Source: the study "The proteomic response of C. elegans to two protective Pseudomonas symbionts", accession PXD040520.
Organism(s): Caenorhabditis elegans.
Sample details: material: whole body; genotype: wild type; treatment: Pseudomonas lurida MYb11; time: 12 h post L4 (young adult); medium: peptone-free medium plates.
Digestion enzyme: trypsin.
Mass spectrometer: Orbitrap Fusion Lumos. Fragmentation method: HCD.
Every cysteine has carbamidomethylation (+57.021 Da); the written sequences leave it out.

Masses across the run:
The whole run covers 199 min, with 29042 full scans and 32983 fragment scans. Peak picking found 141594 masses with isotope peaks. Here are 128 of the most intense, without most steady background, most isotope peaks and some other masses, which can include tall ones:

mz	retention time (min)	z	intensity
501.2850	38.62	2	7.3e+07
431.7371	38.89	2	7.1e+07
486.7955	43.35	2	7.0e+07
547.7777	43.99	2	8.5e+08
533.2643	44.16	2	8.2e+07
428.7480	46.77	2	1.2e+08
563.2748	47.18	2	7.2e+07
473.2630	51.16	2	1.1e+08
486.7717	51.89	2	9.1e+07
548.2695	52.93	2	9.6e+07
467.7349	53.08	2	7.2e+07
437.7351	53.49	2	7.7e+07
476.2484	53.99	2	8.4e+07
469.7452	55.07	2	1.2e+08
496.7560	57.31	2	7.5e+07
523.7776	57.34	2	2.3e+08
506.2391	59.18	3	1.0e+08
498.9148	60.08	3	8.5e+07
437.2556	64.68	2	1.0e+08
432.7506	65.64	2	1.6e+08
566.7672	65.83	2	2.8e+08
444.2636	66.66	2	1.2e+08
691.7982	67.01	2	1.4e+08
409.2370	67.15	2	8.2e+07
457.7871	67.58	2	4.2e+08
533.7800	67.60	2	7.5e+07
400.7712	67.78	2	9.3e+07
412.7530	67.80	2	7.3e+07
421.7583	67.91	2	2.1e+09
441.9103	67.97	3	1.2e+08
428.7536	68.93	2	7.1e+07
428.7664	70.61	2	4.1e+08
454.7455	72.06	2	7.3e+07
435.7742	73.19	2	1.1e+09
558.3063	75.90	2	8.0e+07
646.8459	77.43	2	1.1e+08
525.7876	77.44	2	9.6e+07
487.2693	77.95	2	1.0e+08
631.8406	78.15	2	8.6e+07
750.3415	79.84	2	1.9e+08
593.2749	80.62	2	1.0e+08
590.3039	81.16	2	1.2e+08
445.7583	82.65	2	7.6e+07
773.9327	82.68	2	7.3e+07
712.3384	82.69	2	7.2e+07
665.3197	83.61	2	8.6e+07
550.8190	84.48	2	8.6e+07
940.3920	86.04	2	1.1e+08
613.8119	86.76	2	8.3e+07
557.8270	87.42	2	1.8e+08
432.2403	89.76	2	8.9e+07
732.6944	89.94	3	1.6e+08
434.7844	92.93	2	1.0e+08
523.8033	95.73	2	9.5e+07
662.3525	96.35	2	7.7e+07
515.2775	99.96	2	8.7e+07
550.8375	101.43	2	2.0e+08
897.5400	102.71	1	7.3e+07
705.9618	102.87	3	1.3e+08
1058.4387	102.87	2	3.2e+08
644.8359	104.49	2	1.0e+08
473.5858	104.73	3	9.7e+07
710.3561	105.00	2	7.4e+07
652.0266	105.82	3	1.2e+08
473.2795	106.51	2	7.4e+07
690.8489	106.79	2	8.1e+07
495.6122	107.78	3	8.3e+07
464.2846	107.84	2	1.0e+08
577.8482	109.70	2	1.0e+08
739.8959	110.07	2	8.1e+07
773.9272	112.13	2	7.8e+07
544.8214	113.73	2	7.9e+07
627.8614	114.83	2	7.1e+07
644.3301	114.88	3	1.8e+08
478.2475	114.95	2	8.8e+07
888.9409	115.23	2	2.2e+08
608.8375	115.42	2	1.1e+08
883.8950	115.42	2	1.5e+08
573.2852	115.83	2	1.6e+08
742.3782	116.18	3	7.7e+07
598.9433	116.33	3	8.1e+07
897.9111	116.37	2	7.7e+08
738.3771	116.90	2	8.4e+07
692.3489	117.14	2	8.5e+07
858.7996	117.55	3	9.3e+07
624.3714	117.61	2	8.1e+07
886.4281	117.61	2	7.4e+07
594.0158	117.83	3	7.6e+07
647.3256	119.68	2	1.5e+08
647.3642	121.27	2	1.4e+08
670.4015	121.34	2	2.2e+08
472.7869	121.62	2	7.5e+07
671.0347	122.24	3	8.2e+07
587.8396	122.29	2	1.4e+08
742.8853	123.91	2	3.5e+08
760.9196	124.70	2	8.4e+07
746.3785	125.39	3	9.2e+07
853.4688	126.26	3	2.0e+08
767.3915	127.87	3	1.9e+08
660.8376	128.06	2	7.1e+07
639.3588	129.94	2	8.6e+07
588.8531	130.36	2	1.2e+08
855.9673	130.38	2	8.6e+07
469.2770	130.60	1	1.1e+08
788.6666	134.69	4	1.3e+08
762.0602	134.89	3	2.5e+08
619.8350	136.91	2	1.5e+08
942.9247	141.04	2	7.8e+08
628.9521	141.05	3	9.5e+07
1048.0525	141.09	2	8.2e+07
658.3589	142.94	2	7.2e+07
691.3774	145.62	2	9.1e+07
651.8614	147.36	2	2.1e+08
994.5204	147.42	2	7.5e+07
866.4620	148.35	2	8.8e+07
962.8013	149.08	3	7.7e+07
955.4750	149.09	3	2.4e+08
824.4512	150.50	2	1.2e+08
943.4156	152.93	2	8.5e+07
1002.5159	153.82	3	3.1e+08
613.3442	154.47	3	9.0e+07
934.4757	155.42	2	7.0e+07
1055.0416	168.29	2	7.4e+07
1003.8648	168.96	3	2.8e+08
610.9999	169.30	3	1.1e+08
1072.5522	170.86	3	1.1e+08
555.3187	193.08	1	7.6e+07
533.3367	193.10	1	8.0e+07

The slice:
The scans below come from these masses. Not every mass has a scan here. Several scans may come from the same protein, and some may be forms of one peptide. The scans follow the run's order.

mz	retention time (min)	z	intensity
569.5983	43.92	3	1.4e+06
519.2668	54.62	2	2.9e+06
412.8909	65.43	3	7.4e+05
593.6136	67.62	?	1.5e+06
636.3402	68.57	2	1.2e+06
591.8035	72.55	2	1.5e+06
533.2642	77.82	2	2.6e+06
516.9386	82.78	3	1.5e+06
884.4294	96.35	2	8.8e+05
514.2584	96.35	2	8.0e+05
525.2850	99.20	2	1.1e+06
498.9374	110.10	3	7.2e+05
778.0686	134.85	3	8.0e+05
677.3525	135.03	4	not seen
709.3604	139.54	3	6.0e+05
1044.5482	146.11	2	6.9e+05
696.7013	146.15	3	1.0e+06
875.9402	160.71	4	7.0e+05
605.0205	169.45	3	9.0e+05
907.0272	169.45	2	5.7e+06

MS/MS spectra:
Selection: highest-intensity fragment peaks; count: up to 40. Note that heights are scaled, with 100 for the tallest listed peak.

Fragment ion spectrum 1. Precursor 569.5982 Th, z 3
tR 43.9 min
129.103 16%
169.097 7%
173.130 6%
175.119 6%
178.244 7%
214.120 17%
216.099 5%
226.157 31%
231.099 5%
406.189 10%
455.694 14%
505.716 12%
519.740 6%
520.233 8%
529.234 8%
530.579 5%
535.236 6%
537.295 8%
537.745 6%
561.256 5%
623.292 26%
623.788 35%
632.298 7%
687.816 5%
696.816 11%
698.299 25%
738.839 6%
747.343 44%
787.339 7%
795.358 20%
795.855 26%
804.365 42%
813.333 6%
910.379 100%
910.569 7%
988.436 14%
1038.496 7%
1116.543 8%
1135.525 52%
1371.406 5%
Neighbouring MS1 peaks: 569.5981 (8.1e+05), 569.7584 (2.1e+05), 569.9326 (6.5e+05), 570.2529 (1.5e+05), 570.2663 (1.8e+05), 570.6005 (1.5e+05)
Marked peaks: 175.119 is y1, 214.120 is b2, 216.099 is NT internal, 226.157 is PK internal, 231.099 is TE internal, 406.189 is y3, 455.694 is y7^2, 519.740 is y8^2, 535.236 is y4, 623.292 is y10-H2O^2, 623.788 is y10-NH3^2, 632.298 is y10^2, 687.816 is y11-H2O^2, 696.816 is y11^2, 698.299 is y5, 738.839 is y12-NH3^2, 747.343 is y12^2, 795.358 is y13-H2O^2, 795.855 is y13-NH3^2, 804.365 is y13^2, 813.333 is y6, 910.379 is y7, 1135.525 is y9
Possible sequences:
- VNTEQPKPDYEACR - secure

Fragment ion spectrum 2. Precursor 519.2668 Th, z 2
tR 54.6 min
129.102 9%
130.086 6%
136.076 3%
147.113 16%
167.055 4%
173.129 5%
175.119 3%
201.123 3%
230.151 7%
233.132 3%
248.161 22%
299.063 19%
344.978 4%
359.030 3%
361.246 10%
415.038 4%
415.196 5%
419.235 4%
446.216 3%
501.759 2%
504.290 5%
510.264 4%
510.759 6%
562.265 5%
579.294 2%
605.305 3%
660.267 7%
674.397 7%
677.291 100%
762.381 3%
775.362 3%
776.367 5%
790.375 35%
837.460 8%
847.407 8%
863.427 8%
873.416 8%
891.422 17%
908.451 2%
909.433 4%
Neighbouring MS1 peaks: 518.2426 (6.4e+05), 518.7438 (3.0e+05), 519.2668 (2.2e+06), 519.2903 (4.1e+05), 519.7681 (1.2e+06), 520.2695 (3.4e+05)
Marked peaks: 129.102 is y1-H2O, 130.086 is y1-NH3, 147.113 is y1, 230.151 is y2-H2O, 248.161 is y2, 361.246 is y3, 415.196 is b3, 446.216 is b7^2, 510.264 is p-H2O^2, 510.759 is p-NH3^2, 562.265 is b4, 660.267 is b5-NH3, 677.291 is b5, 762.381 is a6, 790.375 is b6, 863.427 is y7-H2O, 873.416 is b7-H2O, 891.422 is b7
Possible sequences:
- REEFDITK - secure

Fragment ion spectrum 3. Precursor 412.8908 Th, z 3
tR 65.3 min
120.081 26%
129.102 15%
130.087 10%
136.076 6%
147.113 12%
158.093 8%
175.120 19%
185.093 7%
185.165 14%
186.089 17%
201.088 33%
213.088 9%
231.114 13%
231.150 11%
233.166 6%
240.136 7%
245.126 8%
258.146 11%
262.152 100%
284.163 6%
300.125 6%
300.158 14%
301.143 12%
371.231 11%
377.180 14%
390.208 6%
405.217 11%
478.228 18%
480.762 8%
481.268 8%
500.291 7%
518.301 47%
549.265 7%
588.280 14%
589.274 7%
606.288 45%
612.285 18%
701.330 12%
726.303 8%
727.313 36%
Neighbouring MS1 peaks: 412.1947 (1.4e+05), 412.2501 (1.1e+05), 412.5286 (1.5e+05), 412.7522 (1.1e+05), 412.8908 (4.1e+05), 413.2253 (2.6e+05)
Marked peaks: 120.081 is immonium F, 158.093 is y1-NH3, 175.120 is y1, 240.136 is b2-H2O, 245.126 is y2-NH3, 258.146 is b2, 262.152 is y2, 371.231 is b3, 377.180 is y3, 390.208 is EIF internal, 478.228 is y4, 500.291 is b4-H2O, 518.301 is b4, 549.265 is y5, 588.280 is y6-H2O, 606.288 is y6
Possible sequences:
- KEIFIGATDSR - secure

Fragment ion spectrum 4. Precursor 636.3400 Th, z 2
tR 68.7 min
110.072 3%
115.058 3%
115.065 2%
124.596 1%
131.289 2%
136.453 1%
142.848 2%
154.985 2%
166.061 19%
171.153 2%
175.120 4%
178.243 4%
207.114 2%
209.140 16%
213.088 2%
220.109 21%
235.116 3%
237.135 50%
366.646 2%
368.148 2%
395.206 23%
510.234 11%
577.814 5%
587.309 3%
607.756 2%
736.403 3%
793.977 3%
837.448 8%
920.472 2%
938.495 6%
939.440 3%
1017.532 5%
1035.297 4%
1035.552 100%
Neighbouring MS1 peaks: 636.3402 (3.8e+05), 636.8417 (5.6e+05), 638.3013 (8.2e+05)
Marked peaks: 110.072 is immonium H, 175.120 is y1, 209.140 is a2, 237.135 is b2, 395.206 is y3, 510.234 is y4, 736.403 is y6, 837.448 is y7, 938.495 is y8, 1017.532 is y9-H2O, 1035.552 is y9
Possible sequences:
- VHPTTIIN[Deamidated]GYR - secure

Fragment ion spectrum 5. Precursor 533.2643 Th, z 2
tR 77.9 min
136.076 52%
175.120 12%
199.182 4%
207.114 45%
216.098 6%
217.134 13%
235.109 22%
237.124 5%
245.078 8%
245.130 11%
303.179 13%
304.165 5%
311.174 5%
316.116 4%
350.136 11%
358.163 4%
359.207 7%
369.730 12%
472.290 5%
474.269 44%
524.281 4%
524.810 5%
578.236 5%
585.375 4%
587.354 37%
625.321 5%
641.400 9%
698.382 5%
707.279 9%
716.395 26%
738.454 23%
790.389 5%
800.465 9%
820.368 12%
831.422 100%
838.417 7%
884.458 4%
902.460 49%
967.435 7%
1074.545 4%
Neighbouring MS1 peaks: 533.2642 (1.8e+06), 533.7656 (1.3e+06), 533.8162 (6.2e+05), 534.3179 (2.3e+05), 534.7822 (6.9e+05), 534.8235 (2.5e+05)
Marked peaks: 136.076 is immonium Y, 175.120 is y1, 207.114 is a2, 235.109 is b2, 245.078 is DE internal, 304.165 is y2, 316.116 is ADE internal, 350.136 is b3, 358.163 is DEL internal, 474.269 is y4, 587.354 is y5, 698.382 is y6-H2O, 716.395 is y6, 831.422 is y7, 884.458 is y8-H2O, 902.460 is y8
Possible sequences:
- YADELGIER - secure

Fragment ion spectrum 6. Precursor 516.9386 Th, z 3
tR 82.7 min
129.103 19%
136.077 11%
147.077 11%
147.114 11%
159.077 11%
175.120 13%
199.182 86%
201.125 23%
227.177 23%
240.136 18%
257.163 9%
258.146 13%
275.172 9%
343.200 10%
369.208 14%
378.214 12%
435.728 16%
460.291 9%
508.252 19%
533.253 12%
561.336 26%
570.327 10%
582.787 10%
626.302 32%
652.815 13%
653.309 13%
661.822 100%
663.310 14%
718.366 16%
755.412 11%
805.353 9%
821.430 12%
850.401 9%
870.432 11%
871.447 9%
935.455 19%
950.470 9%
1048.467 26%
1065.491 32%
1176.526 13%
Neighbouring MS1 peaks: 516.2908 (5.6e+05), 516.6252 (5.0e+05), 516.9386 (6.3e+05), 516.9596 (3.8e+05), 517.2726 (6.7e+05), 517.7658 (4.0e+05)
Marked peaks: 129.103 is y1-H2O, 147.114 is y1, 159.077 is AS internal, 199.182 is a2, 227.177 is b2, 257.163 is y2-H2O, 258.146 is y2-NH3, 275.172 is y2, 533.253 is y8^2, 582.787 is y9^2, 626.302 is y10^2, 652.815 is y11-H2O^2, 653.309 is y11-NH3^2, 661.822 is y11^2, 718.366 is y12^2, 821.430 is y6, 950.470 is y7, 1048.467 is y8-NH3, 1065.491 is y8
Possible sequences:
- LIASVDEFRNEQK - secure

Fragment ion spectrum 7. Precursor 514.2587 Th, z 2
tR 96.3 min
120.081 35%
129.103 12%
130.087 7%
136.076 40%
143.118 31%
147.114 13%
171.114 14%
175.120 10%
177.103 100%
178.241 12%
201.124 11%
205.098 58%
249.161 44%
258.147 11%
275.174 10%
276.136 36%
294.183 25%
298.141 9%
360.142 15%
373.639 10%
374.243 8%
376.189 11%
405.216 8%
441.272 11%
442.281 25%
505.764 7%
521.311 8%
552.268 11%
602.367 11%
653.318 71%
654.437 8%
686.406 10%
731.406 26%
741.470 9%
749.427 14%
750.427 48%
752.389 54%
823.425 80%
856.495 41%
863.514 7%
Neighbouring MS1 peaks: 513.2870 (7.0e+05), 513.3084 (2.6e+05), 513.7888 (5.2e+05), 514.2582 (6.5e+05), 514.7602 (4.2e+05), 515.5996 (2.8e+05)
Marked peaks: 120.081 is immonium F, 129.103 is y1-H2O, 130.087 is y1-NH3, 143.118 is AV-CO internal, 147.114 is y1, 171.114 is AV internal, 177.103 is a2, 201.124 is VT internal, 205.098 is b2, 276.136 is b3, 294.183 is y2, 360.142 is TEE internal, 405.216 is y3-H2O, 552.268 is y4, 653.318 is y5, 752.389 is y6, 823.425 is y7
Possible sequences:
- GFAVTEEFK - secure

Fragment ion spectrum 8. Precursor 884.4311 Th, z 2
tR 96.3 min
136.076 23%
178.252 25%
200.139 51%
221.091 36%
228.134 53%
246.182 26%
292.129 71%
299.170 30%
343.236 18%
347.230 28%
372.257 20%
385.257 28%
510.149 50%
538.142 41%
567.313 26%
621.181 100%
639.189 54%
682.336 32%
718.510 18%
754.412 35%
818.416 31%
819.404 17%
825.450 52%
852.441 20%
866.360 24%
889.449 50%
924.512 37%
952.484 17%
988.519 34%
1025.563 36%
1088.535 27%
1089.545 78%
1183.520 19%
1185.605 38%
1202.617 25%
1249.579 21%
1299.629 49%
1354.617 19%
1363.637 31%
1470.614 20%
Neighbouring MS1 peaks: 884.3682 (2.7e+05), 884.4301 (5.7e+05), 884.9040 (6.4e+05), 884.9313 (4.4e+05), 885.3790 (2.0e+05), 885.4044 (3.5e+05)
Marked peaks: 136.076 is immonium Y, 221.091 is b2, 292.129 is b3, 299.170 is ALN internal, 385.257 is y3, 682.336 is y12^2, 818.416 is y7, 825.450 is y8-CH4SO, 889.449 is y8, 988.519 is y9, 1025.563 is y10-CH4SO, 1185.605 is y11-CH4SO, 1249.579 is y11, 1363.637 is y12
Possible sequences:
- GYALNCTVASQAM[Oxidation]PLR - secure

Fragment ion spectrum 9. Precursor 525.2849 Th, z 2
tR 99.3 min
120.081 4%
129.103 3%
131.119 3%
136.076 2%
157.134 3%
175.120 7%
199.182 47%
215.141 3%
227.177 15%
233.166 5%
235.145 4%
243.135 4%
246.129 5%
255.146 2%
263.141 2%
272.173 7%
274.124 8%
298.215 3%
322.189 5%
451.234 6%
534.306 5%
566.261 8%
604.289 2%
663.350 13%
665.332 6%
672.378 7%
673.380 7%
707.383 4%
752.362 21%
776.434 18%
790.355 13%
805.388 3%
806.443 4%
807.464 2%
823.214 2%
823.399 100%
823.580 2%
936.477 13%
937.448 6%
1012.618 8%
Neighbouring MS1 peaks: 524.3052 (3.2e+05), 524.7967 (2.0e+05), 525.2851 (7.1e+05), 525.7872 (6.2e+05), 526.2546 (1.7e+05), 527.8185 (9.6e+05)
Compared with scan 6, the neutral mass is about 499.24 Da lighter. Shared peaks include that scan's b2. Moved by the same mass: scan 6's y6 to 322.189 (y2 here), y7 to 451.234 (y3 here), y8 to 566.261 (y4 here).
Marked peaks: 120.081 is immonium F, 175.120 is y1, 199.182 is a2, 227.177 is b2, 298.215 is b3, 322.189 is y2, 451.234 is y3, 566.261 is y4, 665.332 is y5, 752.362 is y6, 805.388 is y7-H2O, 823.399 is y7, 936.477 is y8
Possible sequences:
- LIASVDEFR - secure

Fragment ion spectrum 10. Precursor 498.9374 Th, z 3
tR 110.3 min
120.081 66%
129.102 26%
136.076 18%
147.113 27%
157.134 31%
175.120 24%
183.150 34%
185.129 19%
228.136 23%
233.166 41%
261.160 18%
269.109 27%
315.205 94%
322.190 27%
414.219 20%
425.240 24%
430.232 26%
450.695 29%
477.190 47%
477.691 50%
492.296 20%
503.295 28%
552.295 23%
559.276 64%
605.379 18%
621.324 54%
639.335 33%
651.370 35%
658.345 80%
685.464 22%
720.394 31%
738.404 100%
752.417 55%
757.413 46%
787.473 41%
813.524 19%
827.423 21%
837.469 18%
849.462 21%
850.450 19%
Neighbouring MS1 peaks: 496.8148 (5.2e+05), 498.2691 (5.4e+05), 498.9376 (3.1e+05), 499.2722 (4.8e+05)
Marked peaks: 129.102 is y1-H2O, 147.113 is y1, 269.109 is b2, 315.205 is y3, 430.232 is y4, 552.295 is b5, 559.276 is y5, 621.324 is b6-H2O, 639.335 is b6, 658.345 is y6, 720.394 is b7-H2O, 738.404 is b7, 757.413 is y7, 837.469 is b8
Possible sequences:
- MHLGISVVVEDPAK - secure

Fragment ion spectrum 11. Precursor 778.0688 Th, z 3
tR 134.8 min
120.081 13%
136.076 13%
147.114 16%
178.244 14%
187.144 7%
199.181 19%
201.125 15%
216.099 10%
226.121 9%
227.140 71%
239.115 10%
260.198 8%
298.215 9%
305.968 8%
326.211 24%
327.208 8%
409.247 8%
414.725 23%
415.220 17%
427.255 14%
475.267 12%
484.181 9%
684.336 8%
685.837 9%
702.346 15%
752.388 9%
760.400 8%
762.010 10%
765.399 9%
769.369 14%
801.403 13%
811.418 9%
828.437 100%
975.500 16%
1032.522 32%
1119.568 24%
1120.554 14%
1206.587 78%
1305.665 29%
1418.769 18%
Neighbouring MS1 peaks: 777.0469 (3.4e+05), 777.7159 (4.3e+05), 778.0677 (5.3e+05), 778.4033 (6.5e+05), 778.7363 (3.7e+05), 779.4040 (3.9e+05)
Marked peaks: 120.081 is immonium F, 201.125 is VT internal, 226.121 is PQ internal, 227.140 is b2, 298.215 is a3, 326.211 is b3, 409.247 is b4-H2O, 414.725 is y7^2, 427.255 is b4, 475.267 is y4, 765.399 is y14-NH3^2, 769.369 is b8-NH3, 811.418 is y7-NH3, 828.437 is y7, 975.500 is y8, 1032.522 is y9, 1119.568 is y10, 1206.587 is y11, 1305.665 is y12, 1418.769 is y13
Possible sequences:
- [Acetyl]-ALVTSSGQQLVSSGFPQQTAQR - probable

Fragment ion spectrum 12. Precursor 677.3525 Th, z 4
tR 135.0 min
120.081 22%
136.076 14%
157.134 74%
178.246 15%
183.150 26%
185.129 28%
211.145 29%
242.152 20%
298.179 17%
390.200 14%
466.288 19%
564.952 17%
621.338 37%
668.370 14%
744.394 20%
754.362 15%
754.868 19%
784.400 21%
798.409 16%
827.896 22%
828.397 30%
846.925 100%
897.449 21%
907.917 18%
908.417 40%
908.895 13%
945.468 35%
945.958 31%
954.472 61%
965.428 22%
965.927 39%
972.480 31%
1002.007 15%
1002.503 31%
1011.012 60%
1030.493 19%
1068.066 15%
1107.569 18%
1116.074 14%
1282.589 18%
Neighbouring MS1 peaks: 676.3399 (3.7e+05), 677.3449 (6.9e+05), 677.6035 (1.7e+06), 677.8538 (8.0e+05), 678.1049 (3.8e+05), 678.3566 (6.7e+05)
Marked peaks: 120.081 is immonium F, 157.134 is a2, 183.150 is PI-CO internal, 185.129 is b2, 211.145 is PI internal, 242.152 is b3, 298.179 is SPI internal, 390.200 is y3, 564.952 is y14^3, 744.394 is y19^3, 846.925 is y14^2, 897.449 is y15^2, 945.468 is y16-H2O^2, 945.958 is y16-NH3^2, 954.472 is y16^2, 1002.007 is y17-H2O^2, 1002.503 is y17-NH3^2, 1011.012 is y17^2, 1030.493 is y8, 1107.569 is y19-NH3^2, 1116.074 is y19^2, 1282.589 is y10
Possible sequences:
- AIGFSPIINTPSLLHDHNEFLNEK - secure

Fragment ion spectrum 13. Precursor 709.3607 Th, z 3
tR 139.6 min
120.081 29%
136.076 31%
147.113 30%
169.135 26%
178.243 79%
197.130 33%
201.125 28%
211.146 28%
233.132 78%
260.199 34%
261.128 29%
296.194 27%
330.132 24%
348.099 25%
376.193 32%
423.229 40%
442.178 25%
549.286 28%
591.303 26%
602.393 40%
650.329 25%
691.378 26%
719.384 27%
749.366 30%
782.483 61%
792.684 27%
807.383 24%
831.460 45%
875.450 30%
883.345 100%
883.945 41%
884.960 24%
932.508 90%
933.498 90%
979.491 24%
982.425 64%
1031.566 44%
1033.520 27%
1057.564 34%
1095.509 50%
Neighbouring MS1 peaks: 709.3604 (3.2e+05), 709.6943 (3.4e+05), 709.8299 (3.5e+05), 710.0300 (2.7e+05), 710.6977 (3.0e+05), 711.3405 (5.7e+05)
Marked peaks: 147.113 is y1, 197.130 is b2-CH4SO, 201.125 is VT internal, 233.132 is a2, 260.199 is y2, 261.128 is b2, 330.132 is VDD internal, 602.393 is y6, 719.384 is y14^2, 831.460 is y8, 883.345 is b8, 883.945 is y17^2, 932.508 is y9, 982.425 is b9, 1031.566 is y10, 1095.509 is b10
Possible sequences:
- M[Oxidation]LVDDVGDVIVTNDGATILK and a sodium ion in place of a proton (+21.982 Da), position not fixed by the fragments - probable

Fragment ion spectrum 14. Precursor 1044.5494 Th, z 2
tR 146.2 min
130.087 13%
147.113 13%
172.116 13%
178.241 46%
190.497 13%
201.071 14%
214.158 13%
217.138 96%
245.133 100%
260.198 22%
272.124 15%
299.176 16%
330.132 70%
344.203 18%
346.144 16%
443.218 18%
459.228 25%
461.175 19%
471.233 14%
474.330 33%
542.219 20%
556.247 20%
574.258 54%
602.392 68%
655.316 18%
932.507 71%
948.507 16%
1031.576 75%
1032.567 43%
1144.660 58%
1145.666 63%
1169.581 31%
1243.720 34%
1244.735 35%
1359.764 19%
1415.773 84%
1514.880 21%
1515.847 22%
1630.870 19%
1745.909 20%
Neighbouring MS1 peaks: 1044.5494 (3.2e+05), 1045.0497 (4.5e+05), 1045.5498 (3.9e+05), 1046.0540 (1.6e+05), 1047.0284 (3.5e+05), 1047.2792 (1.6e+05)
Relative to scan 13, this peptide measures about 37.98 Da lighter. Recurring here: scan 13's y1, y2, y6, y9 and y10.
Marked peaks: 130.087 is y1-NH3, 147.113 is y1, 217.138 is a2, 245.133 is b2, 260.198 is y2, 272.124 is DVG internal, 330.132 is VDD internal, 344.203 is b3, 443.218 is LVDD internal, 459.228 is b4, 474.330 is y4, 556.247 is b5-H2O, 574.258 is b5, 602.392 is y6, 655.316 is b6-H2O, 932.507 is y9, 1031.576 is y10, 1144.660 is y11, 1145.666 is y11 iso1, 1243.720 is y12, 1415.773 is y14
Possible sequences:
- MLVDDVGDVIVTNDGATILK - secure

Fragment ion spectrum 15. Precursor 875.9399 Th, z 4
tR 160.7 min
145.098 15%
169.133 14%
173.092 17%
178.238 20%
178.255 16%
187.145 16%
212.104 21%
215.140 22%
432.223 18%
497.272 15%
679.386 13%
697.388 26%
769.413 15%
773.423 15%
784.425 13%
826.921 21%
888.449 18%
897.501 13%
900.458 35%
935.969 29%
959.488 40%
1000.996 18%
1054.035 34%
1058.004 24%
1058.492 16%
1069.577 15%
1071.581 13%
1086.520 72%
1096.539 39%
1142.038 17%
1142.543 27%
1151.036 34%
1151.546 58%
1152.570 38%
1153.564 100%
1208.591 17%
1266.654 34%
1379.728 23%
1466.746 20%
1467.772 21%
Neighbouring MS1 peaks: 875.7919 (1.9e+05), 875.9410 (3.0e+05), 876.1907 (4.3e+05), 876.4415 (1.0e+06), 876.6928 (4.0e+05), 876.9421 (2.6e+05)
Marked peaks: 145.098 is a2, 173.092 is b2, 187.145 is TL-CO internal, 212.104 is b3-H2O, 215.140 is TL internal, 432.223 is y3, 497.272 is b6-H2O, 697.388 is b8-H2O, 769.413 is y14^2, 773.423 is y6, 784.425 is b9-H2O, 826.921 is y15^2, 888.449 is y7, 897.501 is b10-H2O, 900.458 is y16^2, 935.969 is y17^2, 959.488 is y8, 1058.004 is y19^2, 1069.577 is b12-H2O, 1086.520 is y20^2, 1096.539 is y9, 1142.038 is y21-H2O^2, 1142.543 is y21-NH3^2, 1151.036 is y21^2, 1151.546 is y21^2 iso1, 1153.564 is y10, 1266.654 is y11, 1379.728 is y12, 1466.746 is y13
Possible sequences:
- ATGATLTVSLATLEGDEAFDASLLGHADEIVQER - secure

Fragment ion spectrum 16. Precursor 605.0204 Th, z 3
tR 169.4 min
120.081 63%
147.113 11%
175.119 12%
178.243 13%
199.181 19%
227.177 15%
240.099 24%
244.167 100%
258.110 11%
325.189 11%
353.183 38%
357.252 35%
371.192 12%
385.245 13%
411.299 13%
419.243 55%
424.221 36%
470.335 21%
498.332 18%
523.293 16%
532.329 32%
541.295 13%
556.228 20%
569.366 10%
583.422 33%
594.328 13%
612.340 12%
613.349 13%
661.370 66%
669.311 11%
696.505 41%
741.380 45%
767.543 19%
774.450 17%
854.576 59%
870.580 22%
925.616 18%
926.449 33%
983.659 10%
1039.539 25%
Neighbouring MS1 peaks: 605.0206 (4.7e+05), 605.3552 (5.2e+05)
Marked peaks: 120.081 is immonium F, 147.113 is y1, 199.181 is LL-CO internal, 227.177 is LL internal, 240.099 is b2-H2O, 244.167 is y2, 258.110 is b2, 353.183 is b3-H2O, 357.252 is y3, 371.192 is b3, 385.245 is SALL internal, 411.299 is ALLI internal, 424.221 is b4-H2O, 470.335 is y4, 523.293 is b5-H2O, 541.295 is b5, 583.422 is y5, 594.328 is b6-H2O, 612.340 is b6, 696.505 is y6, 741.380 is b7, 767.543 is y7, 854.576 is y8, 925.616 is y9
Possible sequences:
- EQLAVAEFASALLIIPK - secure

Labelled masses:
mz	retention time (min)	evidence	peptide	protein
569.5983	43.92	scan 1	VNTEQPKPDYEACR	C06A6.4
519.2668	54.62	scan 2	REEFDITK	cct-1
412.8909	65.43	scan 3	KEIFIGATDSR	C06A6.4
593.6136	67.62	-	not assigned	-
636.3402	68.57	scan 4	VHPTTIIN[Deamidated]GYR	cct-1
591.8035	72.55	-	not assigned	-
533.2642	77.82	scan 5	YADELGIER	C06A6.4
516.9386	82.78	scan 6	LIASVDEFRNEQK	C06A6.4
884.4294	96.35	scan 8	GYALNCTVASQAM[Oxidation]PLR	cct-1
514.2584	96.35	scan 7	GFAVTEEFK	C06A6.4
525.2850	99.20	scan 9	LIASVDEFR	C06A6.4
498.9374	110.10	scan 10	MHLGISVVVEDPAK	cct-1
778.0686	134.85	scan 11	[Acetyl]-ALVTSSGQQLVSSGFPQQTAQR	snrp-40.1
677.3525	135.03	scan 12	AIGFSPIINTPSLLHDHNEFLNEK	C06A6.4
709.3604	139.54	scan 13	M[Oxidation]LVDDVGDVIVTNDGATILK with a sodium ion in place of a proton (+21.982 Da); the site is not settled	cct-1
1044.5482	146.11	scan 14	MLVDDVGDVIVTNDGATILK	cct-1
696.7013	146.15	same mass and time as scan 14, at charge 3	MLVDDVGDVIVTNDGATILK	cct-1
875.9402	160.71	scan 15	ATGATLTVSLATLEGDEAFDASLLGHADEIVQER	cct-1
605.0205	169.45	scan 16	EQLAVAEFASALLIIPK	cct-1
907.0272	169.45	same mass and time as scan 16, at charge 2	EQLAVAEFASALLIIPK	cct-1

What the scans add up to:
- Scans 1, 3, 5, 6, 7, 9 and 12: 7 peptides of N-acyl-aliphatic-L-amino acid amidohydrolase (C06A6.4, Q5WRS4). These scans cover residues 16-29, 35-43, 152-160, 217-229, 349-359 and 368-391 of its 411 residues.
- Scans 2, 4, 8, 10, 13, 14, 15 and 16: 7 peptides of T-complex protein 1 subunit alpha (cct-1, P41988). These scans cover residues 48-67, 116-126, 216-231, 249-262, 268-275, 325-358 and 437-453 of its 549 residues.